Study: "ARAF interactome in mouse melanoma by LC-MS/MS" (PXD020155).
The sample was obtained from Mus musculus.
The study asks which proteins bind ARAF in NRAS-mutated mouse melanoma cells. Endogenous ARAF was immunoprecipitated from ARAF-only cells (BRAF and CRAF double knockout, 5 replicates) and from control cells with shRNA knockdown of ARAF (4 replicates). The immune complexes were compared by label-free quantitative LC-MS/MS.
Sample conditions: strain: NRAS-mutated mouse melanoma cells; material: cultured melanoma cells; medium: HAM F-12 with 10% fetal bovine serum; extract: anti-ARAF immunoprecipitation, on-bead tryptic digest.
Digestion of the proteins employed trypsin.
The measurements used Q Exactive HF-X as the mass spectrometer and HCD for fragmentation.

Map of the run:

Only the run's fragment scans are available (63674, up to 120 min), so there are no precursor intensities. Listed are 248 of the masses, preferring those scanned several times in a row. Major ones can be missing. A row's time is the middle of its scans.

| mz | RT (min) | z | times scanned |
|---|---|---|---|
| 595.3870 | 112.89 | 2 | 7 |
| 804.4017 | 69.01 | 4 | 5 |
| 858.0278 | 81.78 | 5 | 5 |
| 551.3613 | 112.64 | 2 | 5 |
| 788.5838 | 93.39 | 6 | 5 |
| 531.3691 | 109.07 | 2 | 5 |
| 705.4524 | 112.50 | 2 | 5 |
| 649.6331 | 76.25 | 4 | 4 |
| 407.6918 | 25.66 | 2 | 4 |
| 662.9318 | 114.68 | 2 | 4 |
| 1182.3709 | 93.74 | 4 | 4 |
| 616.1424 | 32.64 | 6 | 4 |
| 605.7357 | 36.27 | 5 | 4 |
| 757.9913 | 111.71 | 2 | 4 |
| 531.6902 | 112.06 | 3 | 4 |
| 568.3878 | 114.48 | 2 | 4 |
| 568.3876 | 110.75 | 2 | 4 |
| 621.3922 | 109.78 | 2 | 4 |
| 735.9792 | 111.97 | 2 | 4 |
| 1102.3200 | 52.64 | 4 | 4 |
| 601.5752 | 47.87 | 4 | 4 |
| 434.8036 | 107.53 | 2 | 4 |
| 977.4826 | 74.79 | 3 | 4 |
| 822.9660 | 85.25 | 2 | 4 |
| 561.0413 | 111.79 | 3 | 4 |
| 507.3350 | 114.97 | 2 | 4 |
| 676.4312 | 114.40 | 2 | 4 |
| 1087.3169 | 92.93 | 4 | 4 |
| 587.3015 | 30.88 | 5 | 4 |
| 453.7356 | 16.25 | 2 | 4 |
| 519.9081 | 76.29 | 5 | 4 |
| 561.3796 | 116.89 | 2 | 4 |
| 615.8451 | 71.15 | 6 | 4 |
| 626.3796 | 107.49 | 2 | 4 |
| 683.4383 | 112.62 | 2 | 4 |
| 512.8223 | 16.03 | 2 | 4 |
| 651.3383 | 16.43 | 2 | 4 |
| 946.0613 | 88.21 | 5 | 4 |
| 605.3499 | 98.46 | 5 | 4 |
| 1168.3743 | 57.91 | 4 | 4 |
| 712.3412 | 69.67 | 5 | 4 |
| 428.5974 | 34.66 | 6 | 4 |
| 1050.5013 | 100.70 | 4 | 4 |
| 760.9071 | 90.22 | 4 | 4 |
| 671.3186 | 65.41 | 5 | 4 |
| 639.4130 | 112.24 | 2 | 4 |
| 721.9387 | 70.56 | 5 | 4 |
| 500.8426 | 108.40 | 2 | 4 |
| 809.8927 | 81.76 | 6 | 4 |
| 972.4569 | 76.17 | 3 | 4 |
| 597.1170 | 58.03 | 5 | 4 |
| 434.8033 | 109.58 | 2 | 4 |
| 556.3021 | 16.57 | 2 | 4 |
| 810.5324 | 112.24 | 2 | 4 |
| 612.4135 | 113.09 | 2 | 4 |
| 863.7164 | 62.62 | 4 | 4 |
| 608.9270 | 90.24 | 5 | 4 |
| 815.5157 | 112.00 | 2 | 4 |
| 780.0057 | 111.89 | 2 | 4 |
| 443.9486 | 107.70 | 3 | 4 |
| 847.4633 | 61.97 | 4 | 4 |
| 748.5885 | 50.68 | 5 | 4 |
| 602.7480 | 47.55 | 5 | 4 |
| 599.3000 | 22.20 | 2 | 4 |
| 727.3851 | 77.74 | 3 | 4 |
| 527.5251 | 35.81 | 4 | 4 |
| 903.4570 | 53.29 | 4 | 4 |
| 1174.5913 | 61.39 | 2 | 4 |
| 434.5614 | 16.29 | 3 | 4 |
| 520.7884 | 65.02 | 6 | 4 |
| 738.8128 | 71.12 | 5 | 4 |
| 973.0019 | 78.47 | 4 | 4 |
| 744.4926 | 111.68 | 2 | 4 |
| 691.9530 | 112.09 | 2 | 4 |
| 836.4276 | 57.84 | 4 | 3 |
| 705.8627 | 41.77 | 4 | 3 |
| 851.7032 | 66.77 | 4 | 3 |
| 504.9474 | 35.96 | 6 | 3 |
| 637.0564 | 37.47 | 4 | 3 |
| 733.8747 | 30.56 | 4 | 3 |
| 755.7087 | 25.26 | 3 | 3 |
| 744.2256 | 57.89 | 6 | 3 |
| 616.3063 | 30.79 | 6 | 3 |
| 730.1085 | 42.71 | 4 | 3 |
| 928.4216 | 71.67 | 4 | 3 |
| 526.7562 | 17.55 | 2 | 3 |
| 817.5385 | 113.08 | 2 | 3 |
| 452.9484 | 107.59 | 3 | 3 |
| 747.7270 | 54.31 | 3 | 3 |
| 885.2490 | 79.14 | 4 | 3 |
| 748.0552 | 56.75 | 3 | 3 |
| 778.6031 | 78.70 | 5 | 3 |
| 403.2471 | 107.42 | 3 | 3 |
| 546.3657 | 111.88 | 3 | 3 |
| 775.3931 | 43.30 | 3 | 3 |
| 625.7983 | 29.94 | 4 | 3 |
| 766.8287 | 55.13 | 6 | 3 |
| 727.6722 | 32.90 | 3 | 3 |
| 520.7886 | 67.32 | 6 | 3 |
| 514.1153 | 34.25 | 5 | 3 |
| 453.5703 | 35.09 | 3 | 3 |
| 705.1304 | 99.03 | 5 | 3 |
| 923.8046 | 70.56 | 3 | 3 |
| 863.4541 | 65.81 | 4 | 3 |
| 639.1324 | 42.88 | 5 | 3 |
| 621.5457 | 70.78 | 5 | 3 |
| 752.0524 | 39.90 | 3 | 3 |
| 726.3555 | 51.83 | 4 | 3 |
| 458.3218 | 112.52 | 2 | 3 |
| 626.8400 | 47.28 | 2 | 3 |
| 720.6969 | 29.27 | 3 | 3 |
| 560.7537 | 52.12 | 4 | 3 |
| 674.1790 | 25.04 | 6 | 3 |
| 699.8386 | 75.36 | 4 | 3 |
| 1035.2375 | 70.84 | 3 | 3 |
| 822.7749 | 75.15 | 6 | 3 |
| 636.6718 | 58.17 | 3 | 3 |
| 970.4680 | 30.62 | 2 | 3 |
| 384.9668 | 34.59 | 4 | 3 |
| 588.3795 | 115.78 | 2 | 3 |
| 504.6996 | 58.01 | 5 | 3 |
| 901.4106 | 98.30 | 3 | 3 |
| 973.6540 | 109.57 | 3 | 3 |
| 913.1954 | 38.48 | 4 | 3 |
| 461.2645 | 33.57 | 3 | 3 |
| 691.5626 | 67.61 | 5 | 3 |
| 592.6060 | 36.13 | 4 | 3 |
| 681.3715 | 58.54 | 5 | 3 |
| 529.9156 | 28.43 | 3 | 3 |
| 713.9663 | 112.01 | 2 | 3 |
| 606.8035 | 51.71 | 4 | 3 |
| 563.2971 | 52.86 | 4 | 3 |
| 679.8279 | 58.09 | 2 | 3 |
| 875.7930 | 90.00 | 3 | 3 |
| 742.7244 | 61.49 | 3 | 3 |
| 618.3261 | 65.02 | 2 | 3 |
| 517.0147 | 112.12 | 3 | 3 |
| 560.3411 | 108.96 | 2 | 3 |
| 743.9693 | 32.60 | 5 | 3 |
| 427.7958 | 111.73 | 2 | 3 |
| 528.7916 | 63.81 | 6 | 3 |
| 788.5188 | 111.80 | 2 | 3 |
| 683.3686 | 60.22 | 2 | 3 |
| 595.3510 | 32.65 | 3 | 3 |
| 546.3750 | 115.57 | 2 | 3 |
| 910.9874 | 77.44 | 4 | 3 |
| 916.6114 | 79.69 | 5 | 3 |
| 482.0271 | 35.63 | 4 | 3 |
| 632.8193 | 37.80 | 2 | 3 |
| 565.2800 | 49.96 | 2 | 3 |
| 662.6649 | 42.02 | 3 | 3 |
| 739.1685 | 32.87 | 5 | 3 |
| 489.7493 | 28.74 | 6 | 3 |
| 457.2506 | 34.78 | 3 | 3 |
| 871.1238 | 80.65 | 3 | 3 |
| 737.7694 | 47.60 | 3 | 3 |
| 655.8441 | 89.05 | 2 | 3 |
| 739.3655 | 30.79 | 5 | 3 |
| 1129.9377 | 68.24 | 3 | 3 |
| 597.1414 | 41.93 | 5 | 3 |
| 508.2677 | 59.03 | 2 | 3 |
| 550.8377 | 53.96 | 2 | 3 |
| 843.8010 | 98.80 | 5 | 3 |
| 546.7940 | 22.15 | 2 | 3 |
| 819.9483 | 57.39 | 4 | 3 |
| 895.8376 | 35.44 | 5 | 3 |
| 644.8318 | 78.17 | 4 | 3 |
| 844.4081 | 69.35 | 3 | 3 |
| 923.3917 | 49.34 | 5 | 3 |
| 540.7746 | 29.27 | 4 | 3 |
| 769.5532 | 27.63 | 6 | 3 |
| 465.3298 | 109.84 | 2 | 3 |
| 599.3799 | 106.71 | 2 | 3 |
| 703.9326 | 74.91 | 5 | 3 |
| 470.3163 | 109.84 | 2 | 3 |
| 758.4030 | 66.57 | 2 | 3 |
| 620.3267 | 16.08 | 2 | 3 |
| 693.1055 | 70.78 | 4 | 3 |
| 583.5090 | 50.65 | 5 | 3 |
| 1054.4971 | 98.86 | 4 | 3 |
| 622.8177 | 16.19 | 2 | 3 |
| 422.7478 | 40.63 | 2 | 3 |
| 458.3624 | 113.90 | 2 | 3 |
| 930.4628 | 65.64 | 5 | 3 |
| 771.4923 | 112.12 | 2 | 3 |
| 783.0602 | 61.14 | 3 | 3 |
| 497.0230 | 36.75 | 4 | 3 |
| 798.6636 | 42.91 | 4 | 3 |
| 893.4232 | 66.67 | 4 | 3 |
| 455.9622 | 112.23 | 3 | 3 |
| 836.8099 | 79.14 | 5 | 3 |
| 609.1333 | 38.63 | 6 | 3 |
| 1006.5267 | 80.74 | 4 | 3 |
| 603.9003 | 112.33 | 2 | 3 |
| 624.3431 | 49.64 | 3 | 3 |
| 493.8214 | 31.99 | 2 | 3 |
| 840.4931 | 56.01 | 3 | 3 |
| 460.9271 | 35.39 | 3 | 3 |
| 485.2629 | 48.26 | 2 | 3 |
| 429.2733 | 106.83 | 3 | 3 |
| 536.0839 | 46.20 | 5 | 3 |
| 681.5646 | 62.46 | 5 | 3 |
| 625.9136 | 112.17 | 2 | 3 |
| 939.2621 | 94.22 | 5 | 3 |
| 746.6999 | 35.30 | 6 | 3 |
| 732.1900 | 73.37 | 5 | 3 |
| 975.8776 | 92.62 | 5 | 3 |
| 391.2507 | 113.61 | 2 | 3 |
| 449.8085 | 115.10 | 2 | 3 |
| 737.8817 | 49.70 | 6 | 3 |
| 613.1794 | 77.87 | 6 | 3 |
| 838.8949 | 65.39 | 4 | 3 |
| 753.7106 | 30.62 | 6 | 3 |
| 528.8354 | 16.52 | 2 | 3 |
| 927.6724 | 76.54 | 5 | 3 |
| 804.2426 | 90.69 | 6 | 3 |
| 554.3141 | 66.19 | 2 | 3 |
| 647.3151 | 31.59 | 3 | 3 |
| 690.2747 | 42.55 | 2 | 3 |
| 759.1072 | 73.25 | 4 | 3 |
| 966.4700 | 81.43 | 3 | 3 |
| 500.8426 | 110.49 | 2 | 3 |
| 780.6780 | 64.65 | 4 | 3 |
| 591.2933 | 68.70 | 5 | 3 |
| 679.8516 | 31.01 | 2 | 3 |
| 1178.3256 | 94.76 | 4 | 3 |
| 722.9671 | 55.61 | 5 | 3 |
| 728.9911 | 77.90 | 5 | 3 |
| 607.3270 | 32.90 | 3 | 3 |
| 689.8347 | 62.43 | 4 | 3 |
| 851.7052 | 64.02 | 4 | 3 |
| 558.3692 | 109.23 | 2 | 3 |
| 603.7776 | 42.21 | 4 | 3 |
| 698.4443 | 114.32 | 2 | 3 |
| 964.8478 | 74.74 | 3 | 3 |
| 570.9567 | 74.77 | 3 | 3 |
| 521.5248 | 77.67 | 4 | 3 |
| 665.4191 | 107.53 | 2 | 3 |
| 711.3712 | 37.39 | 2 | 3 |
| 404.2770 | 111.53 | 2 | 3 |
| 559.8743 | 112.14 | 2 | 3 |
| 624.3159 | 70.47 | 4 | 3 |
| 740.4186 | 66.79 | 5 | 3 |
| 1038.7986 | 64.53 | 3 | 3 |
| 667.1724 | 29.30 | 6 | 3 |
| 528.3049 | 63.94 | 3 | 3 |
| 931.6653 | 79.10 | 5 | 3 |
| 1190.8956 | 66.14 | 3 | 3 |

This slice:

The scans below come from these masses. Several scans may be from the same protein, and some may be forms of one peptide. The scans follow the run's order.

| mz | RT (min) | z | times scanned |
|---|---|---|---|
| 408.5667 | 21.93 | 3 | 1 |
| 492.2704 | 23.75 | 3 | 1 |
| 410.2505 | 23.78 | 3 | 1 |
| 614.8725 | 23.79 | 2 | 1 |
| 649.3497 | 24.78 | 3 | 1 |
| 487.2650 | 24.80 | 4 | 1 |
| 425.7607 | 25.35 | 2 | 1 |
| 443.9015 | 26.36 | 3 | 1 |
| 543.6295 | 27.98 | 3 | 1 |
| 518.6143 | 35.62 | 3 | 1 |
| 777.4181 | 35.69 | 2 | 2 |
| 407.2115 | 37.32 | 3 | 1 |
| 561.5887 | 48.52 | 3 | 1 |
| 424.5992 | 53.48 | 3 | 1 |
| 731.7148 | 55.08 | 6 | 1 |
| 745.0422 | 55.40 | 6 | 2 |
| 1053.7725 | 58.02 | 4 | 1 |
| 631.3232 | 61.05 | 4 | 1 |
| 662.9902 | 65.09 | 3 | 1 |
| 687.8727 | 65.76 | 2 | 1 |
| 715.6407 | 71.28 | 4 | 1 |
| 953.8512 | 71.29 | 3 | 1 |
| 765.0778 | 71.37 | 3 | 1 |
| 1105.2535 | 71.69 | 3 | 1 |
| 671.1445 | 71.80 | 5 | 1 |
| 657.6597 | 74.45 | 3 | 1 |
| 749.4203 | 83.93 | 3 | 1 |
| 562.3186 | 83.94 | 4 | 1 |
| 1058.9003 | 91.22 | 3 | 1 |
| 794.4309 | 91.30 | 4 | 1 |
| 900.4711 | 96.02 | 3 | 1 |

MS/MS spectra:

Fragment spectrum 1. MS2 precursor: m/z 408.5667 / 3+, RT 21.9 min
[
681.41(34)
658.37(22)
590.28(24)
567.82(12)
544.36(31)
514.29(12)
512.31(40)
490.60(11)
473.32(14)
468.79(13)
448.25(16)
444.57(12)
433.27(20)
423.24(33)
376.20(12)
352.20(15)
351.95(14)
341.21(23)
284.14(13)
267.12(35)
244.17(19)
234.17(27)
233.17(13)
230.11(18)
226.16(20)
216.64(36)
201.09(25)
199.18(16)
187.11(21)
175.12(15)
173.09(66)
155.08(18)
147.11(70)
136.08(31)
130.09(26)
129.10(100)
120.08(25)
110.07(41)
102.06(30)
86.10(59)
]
Peak assignments: immonium L/I = 86.10, immonium E = 102.06, immonium H = 110.07, y1-H2O = 129.10, y1-NH3 = 130.09, y1 = 147.11, a2 = 173.09, b2 = 201.09, int(SAA) = 230.11, y6++ = 341.21, y8++ = 433.27, y9++ = 468.79, y4 = 473.32, y10++ = 512.31, y5 = 544.36, y11-H2O++ = 567.82, y6 = 681.41
Candidate: AESAALHAGLRK, probability 99%
Protein: Transforming acidic coiled-coil-containing protein 1 (Tacc1, Q6Y685)

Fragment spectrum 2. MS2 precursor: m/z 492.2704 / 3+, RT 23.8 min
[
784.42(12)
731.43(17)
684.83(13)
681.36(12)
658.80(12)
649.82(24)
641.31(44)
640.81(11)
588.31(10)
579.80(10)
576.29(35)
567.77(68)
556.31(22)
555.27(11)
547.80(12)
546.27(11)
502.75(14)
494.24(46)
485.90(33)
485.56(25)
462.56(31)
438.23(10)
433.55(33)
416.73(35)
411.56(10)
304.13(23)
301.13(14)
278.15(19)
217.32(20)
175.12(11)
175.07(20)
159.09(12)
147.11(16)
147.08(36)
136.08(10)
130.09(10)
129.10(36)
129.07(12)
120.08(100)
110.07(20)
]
Peak assignments: -
Candidate: none found

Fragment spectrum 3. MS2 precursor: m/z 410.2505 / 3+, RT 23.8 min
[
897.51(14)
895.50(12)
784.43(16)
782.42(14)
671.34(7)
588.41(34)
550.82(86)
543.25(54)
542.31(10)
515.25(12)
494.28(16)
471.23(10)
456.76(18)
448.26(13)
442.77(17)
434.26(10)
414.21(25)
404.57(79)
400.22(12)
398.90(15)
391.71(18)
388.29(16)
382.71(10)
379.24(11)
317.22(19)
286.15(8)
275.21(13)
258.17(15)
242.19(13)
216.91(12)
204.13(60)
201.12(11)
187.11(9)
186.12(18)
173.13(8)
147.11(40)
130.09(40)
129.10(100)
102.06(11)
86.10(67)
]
Peak assignments: immonium L/I = 86.10, immonium E = 102.06, y1-H2O = 129.10, y1-NH3 = 130.09, y1 = 147.11, int(SL-CO) = 173.13, y2-H2O = 186.12, y2-NH3 = 187.11, int(SL) = 201.12, y2 = 204.13, b2 = 242.19, y3 = 317.22, b7-NH3++ = 391.71, b7++ = 400.22, precursor-NH3+++ = 404.57, b8-NH3++ = 448.26, b8++ = 456.76, int(REQG) = 471.23, y9++ = 494.28, y10-NH3++ = 542.31, y10++ = 550.82, b7-NH3 = 782.42, b8-NH3 = 895.50
Candidate: KLREQGSLLGK, probability 99%
Protein: Multifunctional protein CAD (Cad, B2RQC6)
Likely interfering peptide: REQEVSILKK [z=3] - y2 = 275.21, b2 = 286.15, y3 = 388.29, b3 = 414.21, b4 = 543.25, y5 = 588.41

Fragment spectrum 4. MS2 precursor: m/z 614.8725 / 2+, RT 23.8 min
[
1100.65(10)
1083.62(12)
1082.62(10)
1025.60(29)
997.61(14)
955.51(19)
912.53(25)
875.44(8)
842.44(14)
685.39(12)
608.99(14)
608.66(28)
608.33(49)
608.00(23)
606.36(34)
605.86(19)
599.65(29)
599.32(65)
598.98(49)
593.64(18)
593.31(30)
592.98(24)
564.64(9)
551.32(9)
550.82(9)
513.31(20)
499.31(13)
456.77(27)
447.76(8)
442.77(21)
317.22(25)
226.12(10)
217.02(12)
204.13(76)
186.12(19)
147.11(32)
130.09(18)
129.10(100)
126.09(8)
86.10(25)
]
Same neutral mass as scan 3, in a different charge state and at about the same time. Recurring here: that scan's b8++, y1, y2, y3 and y10++.
Peak assignments: immonium L/I = 86.10, y1-H2O = 129.10, y1-NH3 = 130.09, y1 = 147.11, y2-H2O = 186.12, y2 = 204.13, y3 = 317.22, b8-H2O++ = 447.76, b8++ = 456.77, b9++ = 513.31, y10++ = 550.82, y10++ isotope = 551.32, precursor-H2O++ = 605.86, precursor-NH3++ = 606.36, y7-NH3 = 685.39, b8 = 912.53, a9 = 997.61, b9 = 1025.60, b10 = 1082.62, y10-NH3 = 1083.62, y10 = 1100.65
Candidate: KLREQGSLLGK, probability 90%
Protein: Multifunctional protein CAD (Cad, B2RQC6)

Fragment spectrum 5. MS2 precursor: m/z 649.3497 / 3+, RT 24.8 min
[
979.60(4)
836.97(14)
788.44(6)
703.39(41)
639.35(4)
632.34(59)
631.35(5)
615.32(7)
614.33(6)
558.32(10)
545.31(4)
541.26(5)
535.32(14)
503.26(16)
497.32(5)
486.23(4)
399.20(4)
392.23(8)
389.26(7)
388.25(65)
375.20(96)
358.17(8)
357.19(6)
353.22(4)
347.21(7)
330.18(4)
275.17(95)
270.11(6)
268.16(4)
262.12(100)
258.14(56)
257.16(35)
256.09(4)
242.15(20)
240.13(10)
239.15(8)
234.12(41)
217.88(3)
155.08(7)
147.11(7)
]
Peak assignments: y1 = 147.11, b3-H2O = 256.09, y4 = 497.32, b6 = 541.26, y15+++ = 558.32, y12++ = 703.39, y14++ = 788.44, y15++ = 836.97, y8 = 979.60
Candidate: ASDPGLPAEEPKEKPPRK, probability 90%
Protein: Multifunctional protein CAD (Cad, B2RQC6)

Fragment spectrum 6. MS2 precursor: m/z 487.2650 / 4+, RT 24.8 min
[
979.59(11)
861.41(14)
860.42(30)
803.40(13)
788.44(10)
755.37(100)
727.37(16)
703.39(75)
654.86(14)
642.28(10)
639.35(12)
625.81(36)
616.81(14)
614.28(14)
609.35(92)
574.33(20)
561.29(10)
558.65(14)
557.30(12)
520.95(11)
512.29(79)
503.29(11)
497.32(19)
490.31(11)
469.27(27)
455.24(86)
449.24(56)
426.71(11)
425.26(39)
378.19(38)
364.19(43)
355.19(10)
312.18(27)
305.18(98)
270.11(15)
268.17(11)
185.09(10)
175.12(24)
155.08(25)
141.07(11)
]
Same neutral mass as scan 5, at another charge and at about the same time. The peaks in common include that scan's y4, y8, y12++ and y14++.
Peak assignments: b2-H2O = 141.07, y12+++ = 469.27, y8++ = 490.31, y4 = 497.32, y11++ = 654.86, y12++ = 703.39, y14++ = 788.44, y8 = 979.59
Candidate: ASDPGLPAEEPKEKPPRK, probability 90%
Protein: Multifunctional protein CAD (Cad, B2RQC6)

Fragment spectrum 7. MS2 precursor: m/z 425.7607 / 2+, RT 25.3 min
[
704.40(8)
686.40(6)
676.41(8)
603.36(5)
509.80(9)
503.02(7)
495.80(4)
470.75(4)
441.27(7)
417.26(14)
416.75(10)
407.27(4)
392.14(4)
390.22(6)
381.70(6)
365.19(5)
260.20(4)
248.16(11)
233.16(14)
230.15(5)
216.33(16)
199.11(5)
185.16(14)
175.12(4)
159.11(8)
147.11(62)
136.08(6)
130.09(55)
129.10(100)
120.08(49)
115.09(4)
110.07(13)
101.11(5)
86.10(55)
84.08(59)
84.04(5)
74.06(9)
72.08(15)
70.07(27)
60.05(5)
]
Peak assignments: immonium S = 60.05, immonium V = 72.08, immonium T = 74.06, immonium K-NH3 = 84.08, immonium L/I = 86.10, immonium K = 101.11, immonium F = 120.08, y1-H2O = 129.10, y1-NH3 = 130.09, y1 = 147.11, y2-H2O = 230.15, a2 = 233.16, y2 = 248.16, precursor-H2O++ = 416.75, b3 = 417.26, b5 = 603.36, a6 = 676.41, b6-H2O = 686.40, b6 = 704.40
Candidate: FLRVSTK, probability 80%
Protein: Multifunctional protein CAD (Cad, B2RQC6), if the peptide is right

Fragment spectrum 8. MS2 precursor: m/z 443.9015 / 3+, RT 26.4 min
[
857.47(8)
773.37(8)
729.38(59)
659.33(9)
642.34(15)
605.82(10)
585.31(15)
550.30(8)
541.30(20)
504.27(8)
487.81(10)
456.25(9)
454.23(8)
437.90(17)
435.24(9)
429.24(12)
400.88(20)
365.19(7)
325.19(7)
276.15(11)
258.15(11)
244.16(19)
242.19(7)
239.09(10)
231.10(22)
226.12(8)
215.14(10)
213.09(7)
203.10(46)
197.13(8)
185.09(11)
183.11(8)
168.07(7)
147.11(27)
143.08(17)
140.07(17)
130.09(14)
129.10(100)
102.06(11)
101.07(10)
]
Peak assignments: immonium Q = 101.07, immonium E = 102.06, y1-H2O = 129.10, y1-NH3 = 130.09, y1 = 147.11, y3++ = 203.10, b2-H2O = 213.09, int(PQ) = 226.12, b2 = 231.10, int(LK) = 242.19, y2-H2O = 258.15, y2 = 276.15, int(PQV) = 325.19, y6++ = 365.19, y7++ = 429.24, int(PQVE) = 454.23, y4 = 504.27, y9-H2O++ = 541.30, y9++ = 550.30, y10-H2O++ = 605.82, y6 = 729.38, y7 = 857.47
Candidate: TEELKPQVEEK, probability 99%
Protein: Ras GTPase-activating protein-binding protein 2 (G3bp2, P97379)

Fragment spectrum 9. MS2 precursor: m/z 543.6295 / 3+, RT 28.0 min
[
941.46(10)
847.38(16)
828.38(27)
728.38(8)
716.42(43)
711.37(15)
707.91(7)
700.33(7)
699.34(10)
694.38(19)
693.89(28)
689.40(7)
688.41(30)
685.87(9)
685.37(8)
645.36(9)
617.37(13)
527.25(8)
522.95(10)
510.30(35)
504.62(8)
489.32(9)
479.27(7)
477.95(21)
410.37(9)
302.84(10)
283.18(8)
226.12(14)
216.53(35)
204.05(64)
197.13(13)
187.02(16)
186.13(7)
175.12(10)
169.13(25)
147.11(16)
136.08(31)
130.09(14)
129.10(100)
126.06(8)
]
Peak assignments: y1-H2O = 129.10, y1-NH3 = 130.09, y1 = 147.11, y4 = 489.32, y5 = 617.37, y6 = 688.41, b6 = 699.34, b7 = 828.38, b8 = 941.46
Candidate: LDRANEEIAQVRSK, probability 90%
Protein: Transforming acidic coiled-coil-containing protein 1 (Tacc1, Q6Y685)

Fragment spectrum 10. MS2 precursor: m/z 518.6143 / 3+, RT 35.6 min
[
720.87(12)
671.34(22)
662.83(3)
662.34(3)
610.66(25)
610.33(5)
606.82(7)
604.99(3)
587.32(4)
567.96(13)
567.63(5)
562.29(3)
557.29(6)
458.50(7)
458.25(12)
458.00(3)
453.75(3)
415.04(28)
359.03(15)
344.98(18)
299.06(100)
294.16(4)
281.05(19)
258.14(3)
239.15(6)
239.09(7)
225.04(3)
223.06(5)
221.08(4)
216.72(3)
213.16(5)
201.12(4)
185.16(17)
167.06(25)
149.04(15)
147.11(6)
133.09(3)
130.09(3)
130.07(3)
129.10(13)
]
Peak assignments: y1-H2O = 129.10, y1-NH3 = 130.09, y1 = 147.11, a2 = 185.16, b2 = 213.16, y2-H2O = 258.14, y10++ = 557.29, y11++ = 606.82, y12-H2O++ = 662.34, y12++ = 671.34, y13++ = 720.87
Candidate: IVEVGPRDGLQNEK, probability 90%
Protein: Hydroxymethylglutaryl-CoA lyase, mitochondrial (Hmgcl, P38060) (or a close relative)

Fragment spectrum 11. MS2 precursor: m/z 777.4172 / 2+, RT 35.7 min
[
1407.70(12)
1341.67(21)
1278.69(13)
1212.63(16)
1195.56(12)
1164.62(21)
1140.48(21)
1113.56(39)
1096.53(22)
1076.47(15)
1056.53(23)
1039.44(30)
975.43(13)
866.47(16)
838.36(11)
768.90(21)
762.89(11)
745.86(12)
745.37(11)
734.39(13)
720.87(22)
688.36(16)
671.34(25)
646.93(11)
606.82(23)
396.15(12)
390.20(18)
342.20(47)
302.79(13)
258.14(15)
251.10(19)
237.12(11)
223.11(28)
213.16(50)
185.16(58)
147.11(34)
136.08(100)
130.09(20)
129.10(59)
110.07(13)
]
Same neutral mass as scan 10, at another charge and at about the same time. The peaks in common include scan 10's b2, y1, y11++, y12++ and y13++.
Peak assignments: y1-H2O = 129.10, y1-NH3 = 130.09, y1 = 147.11, a2 = 185.16, b2 = 213.16, y2-H2O = 258.14, b3 = 342.20, y3 = 390.20, y11++ = 606.82, y12++ = 671.34, y6 = 688.36, y13++ = 720.87, precursor-NH3++ = 768.90, b8 = 866.47, y9 = 1056.53, y10-NH3 = 1096.53, y10 = 1113.56, b11 = 1164.62, y11 = 1212.63, b12 = 1278.69, y12 = 1341.67, b13 = 1407.70
Candidate: IVEVGPRDGLQNEK, probability 99%
Protein: Hydroxymethylglutaryl-CoA lyase, mitochondrial (Hmgcl, P38060) (or a close relative)

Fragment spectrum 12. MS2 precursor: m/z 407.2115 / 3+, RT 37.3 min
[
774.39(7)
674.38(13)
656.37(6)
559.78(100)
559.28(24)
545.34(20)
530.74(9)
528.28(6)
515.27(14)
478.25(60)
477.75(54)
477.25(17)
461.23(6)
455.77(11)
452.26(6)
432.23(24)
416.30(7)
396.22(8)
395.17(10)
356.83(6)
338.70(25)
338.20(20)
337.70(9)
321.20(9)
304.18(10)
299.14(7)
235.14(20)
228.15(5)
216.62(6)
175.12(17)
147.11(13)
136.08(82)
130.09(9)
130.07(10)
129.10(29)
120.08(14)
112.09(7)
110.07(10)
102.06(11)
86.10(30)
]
Peak assignments: immonium E = 102.06, immonium R-NH3 = 112.09, immonium F = 120.08, y1-H2O = 129.10, y1-NH3 = 130.09, y1 = 147.11, b2 = 228.15, b3-H2O = 396.22, y4 = 461.23, b4 = 515.27
Candidate: ARWTPFEGQK, probability 90%
Protein: Multifunctional protein CAD (Cad, B2RQC6)

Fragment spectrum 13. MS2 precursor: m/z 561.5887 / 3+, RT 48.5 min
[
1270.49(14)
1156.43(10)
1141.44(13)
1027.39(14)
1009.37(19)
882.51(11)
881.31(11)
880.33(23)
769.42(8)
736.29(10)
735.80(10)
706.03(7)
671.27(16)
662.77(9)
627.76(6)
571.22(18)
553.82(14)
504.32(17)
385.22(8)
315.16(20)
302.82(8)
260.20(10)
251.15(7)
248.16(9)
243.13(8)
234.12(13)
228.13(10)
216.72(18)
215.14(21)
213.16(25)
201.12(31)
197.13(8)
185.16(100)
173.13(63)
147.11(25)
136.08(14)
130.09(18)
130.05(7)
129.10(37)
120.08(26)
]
Peak assignments: immonium F = 120.08, y1-H2O = 129.10, y1-NH3 = 130.09, y1 = 147.11, a2 = 185.16, b2 = 213.16, y2 = 248.16, int(SLN) = 315.16, y3 = 385.22, y10++ = 735.80, y6 = 1009.37, y7 = 1156.43, y8 = 1270.49
Candidate: VLSLNFSEC[Glutathione]HTK, probability 85%
Protein: Ras GTPase-activating protein-binding protein 2 (G3bp2, P97379)

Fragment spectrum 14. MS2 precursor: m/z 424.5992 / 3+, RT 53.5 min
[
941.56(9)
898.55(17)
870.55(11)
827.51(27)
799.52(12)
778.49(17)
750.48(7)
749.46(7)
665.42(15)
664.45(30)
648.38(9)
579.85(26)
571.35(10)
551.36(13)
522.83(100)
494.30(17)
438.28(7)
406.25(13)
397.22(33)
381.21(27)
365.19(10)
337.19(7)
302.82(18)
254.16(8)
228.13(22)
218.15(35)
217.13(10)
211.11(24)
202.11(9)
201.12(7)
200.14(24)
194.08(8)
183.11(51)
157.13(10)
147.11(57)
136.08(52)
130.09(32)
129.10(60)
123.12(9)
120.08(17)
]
Peak assignments: y1-H2O = 129.10, y1-NH3 = 130.09, immonium Y = 136.08, y1 = 147.11, a2 = 200.14, y2-NH3 = 201.12, b2-NH3 = 211.11, y2 = 218.15, b2 = 228.13, int(PR) = 254.16, y3 = 381.21, int(PRLA) = 438.28, y4 = 494.30, y9++ = 522.83, int(PRLAI) = 551.36, y10-NH3++ = 571.35, y10++ = 579.85, b6-NH3 = 648.38, int(PRLAIL) = 664.45, b6 = 665.42, b7 = 778.49
Candidate: LNPRLAILYAK, probability 99%
Protein: Hsc70-interacting protein (St13, Q99L47)

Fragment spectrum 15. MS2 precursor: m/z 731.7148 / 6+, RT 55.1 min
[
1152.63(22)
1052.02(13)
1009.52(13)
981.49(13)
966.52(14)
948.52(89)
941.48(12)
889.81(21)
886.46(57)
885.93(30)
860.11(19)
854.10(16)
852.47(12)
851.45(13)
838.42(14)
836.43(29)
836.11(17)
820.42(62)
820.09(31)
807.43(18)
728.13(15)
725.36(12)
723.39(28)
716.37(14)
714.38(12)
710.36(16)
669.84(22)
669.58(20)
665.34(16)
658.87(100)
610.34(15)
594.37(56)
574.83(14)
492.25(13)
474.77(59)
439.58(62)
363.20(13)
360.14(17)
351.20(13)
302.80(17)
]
Peak assignments: b3 = 360.14, int(PPPA) = 363.20, y12+++ = 439.58, y8++ = 474.77, int(PPPAE) = 492.25, y10++ = 574.83, y5 = 594.37, y11++ = 610.34, y12++ = 658.87, y13-H2O++ = 714.38, b12-NH3++ = 716.37, y13++ = 723.39, y15++ = 807.43, b22+++ = 860.11, y8 = 948.52
Candidate: TEELKPQVEEKHLEELEEKSATPPPAEPASLPQEPPKPR, probability 60%
Protein: a variant or close relative of Ras GTPase-activating protein-binding protein 2 (G3bp2, P97379), if the peptide is right

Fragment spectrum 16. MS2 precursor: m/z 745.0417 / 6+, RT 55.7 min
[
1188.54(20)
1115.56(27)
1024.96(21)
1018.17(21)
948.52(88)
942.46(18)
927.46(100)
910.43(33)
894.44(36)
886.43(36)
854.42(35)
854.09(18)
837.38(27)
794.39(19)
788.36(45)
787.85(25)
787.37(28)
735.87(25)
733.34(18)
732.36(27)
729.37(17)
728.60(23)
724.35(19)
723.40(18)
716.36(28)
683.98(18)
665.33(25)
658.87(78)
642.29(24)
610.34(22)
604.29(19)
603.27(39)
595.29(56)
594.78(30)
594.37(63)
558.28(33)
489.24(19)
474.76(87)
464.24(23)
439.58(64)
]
Peak assignments: y12+++ = 439.58, y8++ = 474.76, y5 = 594.37, y11++ = 610.34, y12++ = 658.87, y20+++ = 716.36, y13++ = 723.40, y8 = 948.52
Candidate: TEELKPQVEEKHLEELEEKSAT[Phospho]PPPAEPASLPQEPPKPR, probability 25% / T[Phospho]EELKPQVEEKHLEELEEKSATPPPAEPASLPQEPPKPR, probability 15% / TEELKPQVEEKHLEELEEKS[Phospho]ATPPPAEPASLPQEPPKPR, probability 10%
Localization is not certain.
Protein: a variant or close relative of Ras GTPase-activating protein-binding protein 2 (G3bp2, P97379), if the peptide is right

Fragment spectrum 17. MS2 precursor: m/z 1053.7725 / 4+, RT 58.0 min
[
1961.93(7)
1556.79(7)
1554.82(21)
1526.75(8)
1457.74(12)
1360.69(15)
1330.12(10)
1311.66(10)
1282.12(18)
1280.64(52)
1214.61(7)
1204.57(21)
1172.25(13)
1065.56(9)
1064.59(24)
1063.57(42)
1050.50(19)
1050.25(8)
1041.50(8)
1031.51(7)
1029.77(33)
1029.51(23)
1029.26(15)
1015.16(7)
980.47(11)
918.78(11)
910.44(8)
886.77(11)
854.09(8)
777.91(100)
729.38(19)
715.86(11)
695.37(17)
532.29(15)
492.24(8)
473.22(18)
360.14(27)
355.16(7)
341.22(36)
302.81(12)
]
Peak assignments: y3 = 341.22, int(PQE) = 355.16, b3 = 360.14, b4 = 473.22, int(PPPAE) = 492.24, y10++ = 532.29, y6 = 695.37, b12-H2O++ = 715.86, y14++ = 729.38, y15++ = 777.91, b22+++ = 886.77, b15++ = 910.44, precursor-H3PO4++++ = 1029.26, precursor-H3PO4++++ isotope = 1029.51, precursor-H3PO4++++ 2nd isotope = 1029.77, b17++ = 1031.51, b27+++ = 1050.50, y10 = 1063.57, y31+++ = 1172.25, y32+++ = 1204.57, b22-H3PO4++ = 1280.64, b11 = 1311.66, y13 = 1360.69, y14 = 1457.74, y15 = 1554.82
Candidate: TEELKPQVEEKHLEELEEKS[Phospho]ATPPPAEPASLPQEPPK, probability 60% / TEELKPQVEEKHLEELEEKSAT[Phospho]PPPAEPASLPQEPPK, probability 20%
Localization is not certain.
Protein: Ras GTPase-activating protein-binding protein 2 (G3bp2, P97379), if the peptide is right

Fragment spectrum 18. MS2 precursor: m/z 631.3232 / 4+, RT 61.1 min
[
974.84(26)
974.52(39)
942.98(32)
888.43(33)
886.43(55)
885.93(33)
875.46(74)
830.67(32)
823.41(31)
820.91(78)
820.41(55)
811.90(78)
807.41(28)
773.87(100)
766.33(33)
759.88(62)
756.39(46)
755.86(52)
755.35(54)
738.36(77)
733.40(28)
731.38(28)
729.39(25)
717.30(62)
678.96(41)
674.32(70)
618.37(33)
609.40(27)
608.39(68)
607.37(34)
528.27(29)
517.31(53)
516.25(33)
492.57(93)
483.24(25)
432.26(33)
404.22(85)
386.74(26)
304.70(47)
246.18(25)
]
Peak assignments: y2 = 246.18, y3 = 432.26, b11+++ = 492.57, b12+++ = 516.25, b4 = 528.27, y5 = 618.37, b10++ = 674.32, y6-NH3 = 729.39, b11++ = 738.36, b12++ = 773.87, b13++ = 823.41, y7 = 875.46, y8 = 974.52
Candidate: RELESFRHYEQAVEQSVWVK as its M+2 isotope, probability 90%
Protein: Tectonin beta-propeller repeat-containing protein 1 (Tecpr1, Q80VP0)

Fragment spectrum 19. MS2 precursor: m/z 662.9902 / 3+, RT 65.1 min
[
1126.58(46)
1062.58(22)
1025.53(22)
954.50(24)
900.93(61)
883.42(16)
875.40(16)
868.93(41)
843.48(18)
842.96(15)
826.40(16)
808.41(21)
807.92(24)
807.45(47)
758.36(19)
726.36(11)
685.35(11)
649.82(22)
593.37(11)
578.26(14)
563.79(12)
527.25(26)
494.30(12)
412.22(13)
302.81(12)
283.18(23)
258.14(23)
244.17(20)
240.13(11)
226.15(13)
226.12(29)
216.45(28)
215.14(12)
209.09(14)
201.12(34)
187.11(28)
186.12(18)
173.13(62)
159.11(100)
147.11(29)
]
Peak assignments: y1 = 147.11, a2 = 159.11, b2 = 187.11, b3-H2O = 226.12, y2-NH3 = 258.14, y13-CH4SO++ = 726.36, y13++ = 758.36, y16-CH4SO++ = 868.93, y16++ = 900.93
Candidate: SVGEVM[Oxidation]GIGRSFEEAFQK, probability 60%
Protein: Multifunctional protein CAD (Cad, B2RQC6), if the peptide is right
Likely interfering peptide: TVTAM[Oxidation]DVVYALK [z=2] - b2 = 201.12, y4 = 494.30, y5 = 593.37, y8 = 954.50, y9 = 1025.53, y10 = 1126.58

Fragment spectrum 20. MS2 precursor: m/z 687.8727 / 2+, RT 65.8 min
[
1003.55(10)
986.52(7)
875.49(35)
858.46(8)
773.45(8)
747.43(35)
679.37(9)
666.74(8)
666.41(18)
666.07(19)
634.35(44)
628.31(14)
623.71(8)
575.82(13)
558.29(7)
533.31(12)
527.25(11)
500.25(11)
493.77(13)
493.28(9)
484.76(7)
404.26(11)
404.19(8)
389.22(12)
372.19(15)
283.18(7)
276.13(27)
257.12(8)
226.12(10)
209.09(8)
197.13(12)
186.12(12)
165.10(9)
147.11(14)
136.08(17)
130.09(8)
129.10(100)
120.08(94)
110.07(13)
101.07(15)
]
Peak assignments: immonium Q = 101.07, immonium F = 120.08, y1-H2O = 129.10, y1-NH3 = 130.09, y1 = 147.11, a2 = 197.13, int(QQ) = 257.12, int(FQ) = 276.13, b3 = 372.19, int(IFQ) = 389.22, int(FQQ) = 404.19, y3 = 404.26, y8-H2O++ = 493.28, y8-NH3++ = 493.77, b4 = 500.25, y4 = 533.31, y9++ = 575.82, b5 = 628.31, y5 = 634.35, y6 = 747.43, y7-NH3 = 858.46, y7 = 875.49, y8-NH3 = 986.52, y8 = 1003.55
Candidate: [Gln->pyro-Glu]-QIFQQLTERTK, probability 99%
Protein: Tectonin beta-propeller repeat-containing protein 1 (Tecpr1, Q80VP0)

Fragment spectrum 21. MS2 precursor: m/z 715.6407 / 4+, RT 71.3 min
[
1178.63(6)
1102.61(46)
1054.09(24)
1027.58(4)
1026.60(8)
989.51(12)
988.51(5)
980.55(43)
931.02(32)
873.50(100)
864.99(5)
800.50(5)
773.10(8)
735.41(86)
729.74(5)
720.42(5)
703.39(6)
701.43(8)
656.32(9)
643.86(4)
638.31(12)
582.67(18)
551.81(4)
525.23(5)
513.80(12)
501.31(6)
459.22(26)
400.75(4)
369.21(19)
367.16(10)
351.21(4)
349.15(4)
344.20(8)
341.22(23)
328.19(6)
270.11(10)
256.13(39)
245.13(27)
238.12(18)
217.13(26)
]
Peak assignments: int(PF-CO) = 217.13, int(PSA-H2O) = 238.12, int(PF) = 245.13, int(PSA) = 256.13, b3-H2O = 270.11, int(PFV) = 344.20, b4-H2O = 367.16, int(PSAL) = 369.21, y7++ = 400.75, int(PFVD) = 459.22, y4 = 501.31, y9++ = 513.80, b6-H2O = 525.23, y16+++ = 582.67, b7-H2O = 638.31, y24++++ = 643.86, b7 = 656.32, y6 = 701.43, y20+++ = 735.41, y21+++ = 773.10, y7 = 800.50, y16-NH3++ = 864.99, y16++ = 873.50, y17++ = 931.02, y18++ = 980.55, y9 = 1026.60, y19++ = 1054.09, y20++ = 1102.61
Candidate: GTEPSALPFVDPNARPLAPEVSIKTPR, probability 90%
Protein: Multifunctional protein CAD (Cad, B2RQC6)

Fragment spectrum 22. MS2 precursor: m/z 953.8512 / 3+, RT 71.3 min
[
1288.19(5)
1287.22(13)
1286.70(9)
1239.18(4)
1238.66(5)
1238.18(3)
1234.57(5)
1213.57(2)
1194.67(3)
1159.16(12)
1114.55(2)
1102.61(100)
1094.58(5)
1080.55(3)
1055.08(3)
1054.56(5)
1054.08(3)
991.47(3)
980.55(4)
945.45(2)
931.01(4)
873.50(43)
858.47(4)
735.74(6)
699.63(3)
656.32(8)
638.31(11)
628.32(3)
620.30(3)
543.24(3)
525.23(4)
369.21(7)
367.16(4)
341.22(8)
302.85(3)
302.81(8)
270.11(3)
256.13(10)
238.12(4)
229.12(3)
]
Same neutral mass as scan 21, at another charge and at about the same time. The peaks in common include that scan's b7, y16++, y17++, y18++, y19++ and y20++.
Peak assignments: int(EV) = 229.12, int(PSA-H2O) = 238.12, int(PSA) = 256.13, b3-H2O = 270.11, b4-H2O = 367.16, int(PSAL) = 369.21, b6-H2O = 525.23, b6 = 543.24, b7-H2O = 638.31, b7 = 656.32, y16++ = 873.50, y17++ = 931.01, y18++ = 980.55, y19++ = 1054.08, y20++ = 1102.61, b11 = 1114.55, y21++ = 1159.16, y22++ = 1194.67, y23++ = 1238.18, y24++ = 1286.70
Candidate: GTEPSALPFVDPNARPLAPEVSIKTPR, probability 90%
Protein: Multifunctional protein CAD (Cad, B2RQC6)

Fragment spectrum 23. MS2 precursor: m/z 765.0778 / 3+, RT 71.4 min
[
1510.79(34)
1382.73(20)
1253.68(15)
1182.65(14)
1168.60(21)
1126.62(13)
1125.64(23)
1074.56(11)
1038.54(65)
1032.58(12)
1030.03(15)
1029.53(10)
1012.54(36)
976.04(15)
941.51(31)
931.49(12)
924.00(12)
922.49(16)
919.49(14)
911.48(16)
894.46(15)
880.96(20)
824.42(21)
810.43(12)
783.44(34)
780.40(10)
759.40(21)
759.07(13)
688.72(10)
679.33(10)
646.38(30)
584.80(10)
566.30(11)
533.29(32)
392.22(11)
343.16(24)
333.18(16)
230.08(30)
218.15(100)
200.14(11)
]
Peak assignments: y2-H2O = 200.14, y2 = 218.15, b2 = 230.08, y3 = 333.18, b3 = 343.16, y7++ = 392.22, y5 = 533.29, y11++ = 584.80, y6 = 646.38, y19+++ = 688.72, precursor-H2O+++ = 759.07, precursor-NH3+++ = 759.40, y7 = 783.44, b15++ = 824.42, b16++ = 880.96, y8-NH3 = 894.46, y8 = 911.48, y17++ = 919.49, b17-H2O++ = 922.49, b17++ = 931.49, b8 = 941.51, y18++ = 976.04, b9 = 1012.54, b19-H2O++ = 1029.53, b19-NH3++ = 1030.03, y19++ = 1032.58, b19++ = 1038.54, b10 = 1125.64, y11 = 1168.60, b11 = 1182.65, b12 = 1253.68, b13 = 1382.73, b14 = 1510.79
Candidate: NDLLTRLDALGAEQHLTVDAK, probability 99%
Protein: ADP-sugar pyrophosphatase (Nudt5, Q9JKX6)

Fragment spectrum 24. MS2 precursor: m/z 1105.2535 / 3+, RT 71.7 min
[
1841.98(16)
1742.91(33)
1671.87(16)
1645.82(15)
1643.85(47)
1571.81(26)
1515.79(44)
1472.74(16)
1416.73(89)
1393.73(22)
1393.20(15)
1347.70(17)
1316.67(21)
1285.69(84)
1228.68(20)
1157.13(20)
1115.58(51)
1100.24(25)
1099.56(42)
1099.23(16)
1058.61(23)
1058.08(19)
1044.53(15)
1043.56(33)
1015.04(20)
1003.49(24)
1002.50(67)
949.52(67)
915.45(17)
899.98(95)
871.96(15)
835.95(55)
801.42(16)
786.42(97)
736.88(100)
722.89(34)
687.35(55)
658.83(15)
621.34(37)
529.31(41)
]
Peak assignments: y4 = 529.31, b5 = 621.34, b12++ = 658.83, b13++ = 687.35, b14++ = 736.88, b15++ = 786.42, y7 = 801.42, b16++ = 835.95, y16++ = 871.96, b17++ = 899.98, y8 = 915.45, b18++ = 949.52, y9 = 1002.50, b19++ = 1015.04, b20++ = 1043.56, precursor-NH3+++ = 1099.56, y10 = 1115.58, y22++ = 1157.13, y11 = 1228.68, y12 = 1285.69, b12 = 1316.67, b27++ = 1393.20, y13 = 1416.73, b14 = 1472.74, y14 = 1515.79, b15 = 1571.81, y15 = 1643.85, y16 = 1742.91, y17 = 1841.98
Candidate: IRHVDAHATLSDGVVVQVMGLLSNSGQPERK, probability 99%
Protein: Ras GTPase-activating protein-binding protein 2 (G3bp2, P97379)

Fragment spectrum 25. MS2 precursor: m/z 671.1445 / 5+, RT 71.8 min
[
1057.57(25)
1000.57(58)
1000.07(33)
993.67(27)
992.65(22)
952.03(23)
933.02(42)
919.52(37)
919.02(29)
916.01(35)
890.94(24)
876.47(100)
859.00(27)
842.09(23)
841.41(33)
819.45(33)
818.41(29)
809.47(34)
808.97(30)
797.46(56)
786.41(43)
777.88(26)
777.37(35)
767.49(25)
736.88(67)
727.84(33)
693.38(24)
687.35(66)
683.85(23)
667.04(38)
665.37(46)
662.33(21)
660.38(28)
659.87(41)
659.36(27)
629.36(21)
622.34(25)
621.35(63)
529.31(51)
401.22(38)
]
Peak assignments: b11+++ = 401.22, b5 = 621.35, y12++ = 662.33, b13++ = 687.35, y13++ = 727.84, b14++ = 736.88, y14++ = 777.37, b15++ = 786.41, y15++ = 841.41, y16++ = 890.94
Candidate: IRHVDAHATLSDGVVVQVMGLLSNSGQPERK with a calcium ion in place of two protons (+37.947 Da) (unlocalised), probability 40%
Protein: Ras GTPase-activating protein-binding protein 2 (G3bp2, P97379), if the peptide is right

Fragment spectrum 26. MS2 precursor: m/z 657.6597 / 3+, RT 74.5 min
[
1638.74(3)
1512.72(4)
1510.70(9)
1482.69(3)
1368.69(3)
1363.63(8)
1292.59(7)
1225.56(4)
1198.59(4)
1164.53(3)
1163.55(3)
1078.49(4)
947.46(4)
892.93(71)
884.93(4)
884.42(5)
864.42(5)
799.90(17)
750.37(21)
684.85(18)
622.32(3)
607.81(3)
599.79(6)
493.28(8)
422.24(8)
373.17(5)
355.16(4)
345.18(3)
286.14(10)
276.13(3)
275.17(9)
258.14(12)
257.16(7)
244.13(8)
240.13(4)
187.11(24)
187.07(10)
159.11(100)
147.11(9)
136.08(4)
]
Peak assignments: y1 = 147.11, a2 = 159.11, int(GE) = 187.07, b2 = 187.11, b3 = 244.13, y2-H2O = 257.16, y2-NH3 = 258.14, y2 = 275.17, int(FQ) = 276.13, int(VGE) = 286.14, a4 = 345.18, b4-H2O = 355.16, b4 = 373.17, y3 = 422.24, y4 = 493.28, y10++ = 599.79, y5 = 622.32, y12++ = 684.85, y13++ = 750.37, y14++ = 799.90, y15++ = 864.42, y16-NH3++ = 884.42, y16++ = 892.93, y10 = 1198.59, y12 = 1368.69
Candidate: SVGEVMGIGRSFEEAFQK, probability 99%
Protein: Multifunctional protein CAD (Cad, B2RQC6)

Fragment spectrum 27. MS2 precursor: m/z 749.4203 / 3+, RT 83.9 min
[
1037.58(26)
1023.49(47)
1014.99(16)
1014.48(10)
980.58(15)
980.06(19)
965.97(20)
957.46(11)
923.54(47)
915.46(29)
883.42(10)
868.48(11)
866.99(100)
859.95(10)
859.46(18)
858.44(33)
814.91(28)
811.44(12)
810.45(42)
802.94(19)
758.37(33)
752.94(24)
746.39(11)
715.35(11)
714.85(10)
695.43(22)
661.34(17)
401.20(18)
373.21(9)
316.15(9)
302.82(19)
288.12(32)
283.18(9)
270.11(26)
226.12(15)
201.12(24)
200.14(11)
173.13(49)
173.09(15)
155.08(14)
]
Peak assignments: b2-H2O = 155.08, b2 = 173.09, int(SL-CO) = 173.13, y3-NH3++ = 200.14, int(SL) = 201.12, b3-H2O = 270.11, b3 = 288.12, int(DSL) = 316.15, a4 = 373.21, b4 = 401.20, y12++ = 695.43, y13++ = 752.94, y14++ = 810.45, y15++ = 866.99, y16++ = 923.54, y17++ = 980.06, y18++ = 1037.58
Candidate: ATDLLLDDSLVSLFGNRRLK, probability 90%
Protein: Peroxiredoxin-5, mitochondrial (Prdx5, P99029)

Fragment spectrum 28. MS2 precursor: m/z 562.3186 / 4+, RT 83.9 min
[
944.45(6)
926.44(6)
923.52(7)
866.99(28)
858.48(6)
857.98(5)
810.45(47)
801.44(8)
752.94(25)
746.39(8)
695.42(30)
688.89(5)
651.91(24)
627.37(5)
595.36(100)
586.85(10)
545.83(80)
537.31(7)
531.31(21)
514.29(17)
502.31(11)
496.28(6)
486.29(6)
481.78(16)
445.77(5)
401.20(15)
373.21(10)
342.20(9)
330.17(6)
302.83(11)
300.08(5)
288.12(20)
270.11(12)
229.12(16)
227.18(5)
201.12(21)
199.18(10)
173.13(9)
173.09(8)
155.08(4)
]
The same neutral mass as scan 27, at another charge and at about the same time. Recurring here: scan 27's b2, b3, b4, y12++, y13++, y14++, y15++ and y16++.
Peak assignments: b2-H2O = 155.08, b2 = 173.09, int(SL-CO) = 173.13, int(LL-CO) = 199.18, int(SL) = 201.12, int(LL) = 227.18, int(DL) = 229.12, b3-H2O = 270.11, b3 = 288.12, int(TDL) = 330.17, int(DLL) = 342.20, a4 = 373.21, b4 = 401.20, y7++ = 445.77, a5 = 486.29, b5-H2O = 496.28, y8++ = 502.31, b5 = 514.29, y9-NH3++ = 537.31, y9++ = 545.83, y10-NH3++ = 586.85, y10++ = 595.36, b6 = 627.37, y11++ = 651.91, y12++ = 695.42, y13++ = 752.94, y14-H2O++ = 801.44, y14++ = 810.45, y15-H2O++ = 857.98, y15-NH3++ = 858.48, y15++ = 866.99, y16++ = 923.52, b9-H2O = 926.44, b9 = 944.45
Candidate: ATDLLLDDSLVSLFGNRRLK, probability 99%
Protein: Peroxiredoxin-5, mitochondrial (Prdx5, P99029)

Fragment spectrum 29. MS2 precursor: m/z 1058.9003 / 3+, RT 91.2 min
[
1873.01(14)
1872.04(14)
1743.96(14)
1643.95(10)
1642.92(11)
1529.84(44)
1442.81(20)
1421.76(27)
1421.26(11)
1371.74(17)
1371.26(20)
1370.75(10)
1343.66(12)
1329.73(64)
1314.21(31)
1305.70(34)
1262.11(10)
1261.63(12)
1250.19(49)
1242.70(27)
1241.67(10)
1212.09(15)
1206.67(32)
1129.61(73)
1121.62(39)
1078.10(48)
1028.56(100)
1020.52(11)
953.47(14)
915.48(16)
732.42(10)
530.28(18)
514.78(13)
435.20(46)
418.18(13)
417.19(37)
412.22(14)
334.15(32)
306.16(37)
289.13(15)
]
Peak assignments: a2 = 306.16, b2 = 334.15, int(PSVQ) = 412.22, b3-H2O = 417.19, b3 = 435.20, y9++ = 514.78, b4-H2O = 530.28, y6 = 732.42, b8-H2O = 915.48, b9 = 1020.52, y9 = 1028.56, y20++ = 1078.10, y21++ = 1121.62, y10 = 1129.61, y23++ = 1206.67, y24-NH3++ = 1241.67, y11 = 1242.70, y24++ = 1250.19, y25-NH3++ = 1305.70, y25++ = 1314.21, y12 = 1329.73, y26++ = 1370.75, y26++ isotope = 1371.26, y27++ = 1421.26, y27++ isotope = 1421.76, y13 = 1442.81, y14 = 1529.84, y15 = 1642.92, y16 = 1743.96, y17 = 1872.04
Candidate: WFTIQSGLSPSVQTLSLSITPAQTAAWRK, probability 99%
Protein: Tectonin beta-propeller repeat-containing protein 1 (Tecpr1, Q80VP0)

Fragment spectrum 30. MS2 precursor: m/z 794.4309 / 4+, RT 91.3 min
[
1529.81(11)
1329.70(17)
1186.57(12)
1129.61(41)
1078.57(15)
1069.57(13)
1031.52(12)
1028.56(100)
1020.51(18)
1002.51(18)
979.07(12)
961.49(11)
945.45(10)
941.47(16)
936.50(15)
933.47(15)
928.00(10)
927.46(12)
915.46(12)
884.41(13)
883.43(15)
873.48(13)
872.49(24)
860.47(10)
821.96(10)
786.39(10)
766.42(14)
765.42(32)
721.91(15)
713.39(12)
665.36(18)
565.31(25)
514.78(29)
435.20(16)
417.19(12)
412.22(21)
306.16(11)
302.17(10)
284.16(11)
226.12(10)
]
Same neutral mass as scan 29, in a different charge state and at about the same time. Recurring here: scan 29's b3, b9, y9, y9++, y10 and y12.
Peak assignments: int(PSV) = 284.16, int(TLS) = 302.17, a2 = 306.16, int(PSVQ) = 412.22, b3-H2O = 417.19, b3 = 435.20, y9++ = 514.78, y10++ = 565.31, y12++ = 665.36, y13-NH3++ = 713.39, y13++ = 721.91, y14++ = 765.42, y15++ = 821.96, y7 = 860.47, y16++ = 872.49, b8-H2O = 915.46, y17-NH3++ = 928.00, b8 = 933.47, b9-H2O = 1002.51, b9 = 1020.51, y9 = 1028.56, y20-NH3++ = 1069.57, y10 = 1129.61, b11-H2O = 1186.57, y12 = 1329.70
Candidate: WFTIQSGLSPSVQTLSLSITPAQTAAWRK, probability 90%
Protein: Tectonin beta-propeller repeat-containing protein 1 (Tecpr1, Q80VP0)

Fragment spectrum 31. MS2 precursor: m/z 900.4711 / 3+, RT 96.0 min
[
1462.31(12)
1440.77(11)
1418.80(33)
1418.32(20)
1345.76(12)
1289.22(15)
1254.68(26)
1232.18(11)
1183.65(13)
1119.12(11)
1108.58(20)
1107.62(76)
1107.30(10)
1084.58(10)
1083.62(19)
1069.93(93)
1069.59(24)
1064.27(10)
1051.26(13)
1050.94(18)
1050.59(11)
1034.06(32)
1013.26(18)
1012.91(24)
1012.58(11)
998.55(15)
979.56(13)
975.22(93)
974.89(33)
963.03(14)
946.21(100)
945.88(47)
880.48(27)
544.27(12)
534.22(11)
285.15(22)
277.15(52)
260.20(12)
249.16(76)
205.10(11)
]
Peak assignments: b2 = 205.10, b5 = 534.22, y7 = 880.48, y18++ = 963.03, y8 = 979.56, y19++ = 998.55, y20++ = 1034.06, y9 = 1050.59, y10 = 1107.62, y22++ = 1119.12, y23++ = 1183.65, y11 = 1254.68, y13 = 1440.77
Candidate: GFEEAVAAGAKEVSVFGAVSELFTRK, probability 99%
Protein: Hydroxymethylglutaryl-CoA lyase, mitochondrial (Hmgcl, P38060)

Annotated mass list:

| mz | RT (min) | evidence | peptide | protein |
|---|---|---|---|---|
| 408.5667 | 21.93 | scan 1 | AESAALHAGLRK | Tacc1 |
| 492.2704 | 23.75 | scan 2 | unknown | - |
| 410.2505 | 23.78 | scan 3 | KLREQGSLLGK | Cad |
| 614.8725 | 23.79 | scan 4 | KLREQGSLLGK | Cad |
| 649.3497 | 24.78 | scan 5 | ASDPGLPAEEPKEKPPRK | Cad |
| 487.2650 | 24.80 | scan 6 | ASDPGLPAEEPKEKPPRK | Cad |
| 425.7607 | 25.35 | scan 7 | FLRVSTK (uncertain) | Cad, if the peptide is right |
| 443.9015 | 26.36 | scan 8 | TEELKPQVEEK | G3bp2 |
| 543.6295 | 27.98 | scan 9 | LDRANEEIAQVRSK | Tacc1 |
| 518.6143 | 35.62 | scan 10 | IVEVGPRDGLQNEK | Hmgcl (or a close relative) |
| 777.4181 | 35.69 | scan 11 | IVEVGPRDGLQNEK | Hmgcl (or a close relative) |
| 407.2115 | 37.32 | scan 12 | ARWTPFEGQK | Cad |
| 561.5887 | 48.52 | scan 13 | VLSLNFSEC[Glutathione]HTK | G3bp2 |
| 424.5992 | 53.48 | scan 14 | LNPRLAILYAK | St13 |
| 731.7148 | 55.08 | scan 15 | TEELKPQVEEKHLEELEEKSATPPPAEPASLPQEPPKPR (uncertain) | a variant or close relative of G3bp2, if the peptide is right |
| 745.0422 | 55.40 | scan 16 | TEELKPQVEEKHLEELEEKSAT[Phospho]PPPAEPASLPQEPPKPR (only a guess) | a variant or close relative of G3bp2, if the peptide is right |
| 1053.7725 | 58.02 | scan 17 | TEELKPQVEEKHLEELEEKS[Phospho]ATPPPAEPASLPQEPPK (uncertain) | G3bp2, if the peptide is right |
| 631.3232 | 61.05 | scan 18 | RELESFRHYEQAVEQSVWVK as its M+2 isotope | Tecpr1 |
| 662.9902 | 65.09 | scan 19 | SVGEVM[Oxidation]GIGRSFEEAFQK (uncertain) | Cad, if the peptide is right |
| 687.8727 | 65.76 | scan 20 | [Gln->pyro-Glu]-QIFQQLTERTK | Tecpr1 |
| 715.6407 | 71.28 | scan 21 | GTEPSALPFVDPNARPLAPEVSIKTPR | Cad |
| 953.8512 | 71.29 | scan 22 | GTEPSALPFVDPNARPLAPEVSIKTPR | Cad |
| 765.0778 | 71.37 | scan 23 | NDLLTRLDALGAEQHLTVDAK | Nudt5 |
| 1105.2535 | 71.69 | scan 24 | IRHVDAHATLSDGVVVQVMGLLSNSGQPERK | G3bp2 |
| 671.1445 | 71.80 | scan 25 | IRHVDAHATLSDGVVVQVMGLLSNSGQPERK and a calcium ion in place of two protons (+37.947 Da), position not fixed by the fragments (only a guess) | G3bp2, if the peptide is right |
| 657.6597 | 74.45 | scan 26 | SVGEVMGIGRSFEEAFQK | Cad |
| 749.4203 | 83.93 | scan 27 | ATDLLLDDSLVSLFGNRRLK | Prdx5 |
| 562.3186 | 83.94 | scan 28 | ATDLLLDDSLVSLFGNRRLK | Prdx5 |
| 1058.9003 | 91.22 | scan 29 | WFTIQSGLSPSVQTLSLSITPAQTAAWRK | Tecpr1 |
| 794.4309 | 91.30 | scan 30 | WFTIQSGLSPSVQTLSLSITPAQTAAWRK | Tecpr1 |
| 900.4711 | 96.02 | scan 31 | GFEEAVAAGAKEVSVFGAVSELFTRK | Hmgcl |

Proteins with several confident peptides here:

- Scans 1 and 9: 2 peptides of Transforming acidic coiled-coil-containing protein 1 (Tacc1, Q6Y685). These scans cover residues 710-723 and 726-737 of its 774 residues.
- Scans 3, 4, 5, 6, 12, 21, 22 and 26: 5 peptides of Multifunctional protein CAD (Cad, B2RQC6). These scans cover residues 127-137, 142-168, 761-778, 1769-1778 and 1858-1875 of its 2225 residues. Scans 7 and 19 may belong here too.
- Scans 8, 13 and 24: 3 peptides of Ras GTPase-activating protein-binding protein 2 (G3bp2, P97379). These scans cover residues 65-107 and 206-216 of its 482 residues. Scans 15, 16, 17 and 25 may belong here too.
- Scans 10, 11 and 31: 2 peptides of Hydroxymethylglutaryl-CoA lyase, mitochondrial (Hmgcl, P38060). These scans cover residues 35-48 and 112-137 of its 325 residues. 1 of the peptides could also come from a close relative.
- Scans 18, 20, 29 and 30: 3 peptides of Tectonin beta-propeller repeat-containing protein 1 (Tecpr1, Q80VP0). These scans cover residues 557-616 of its 1166 residues.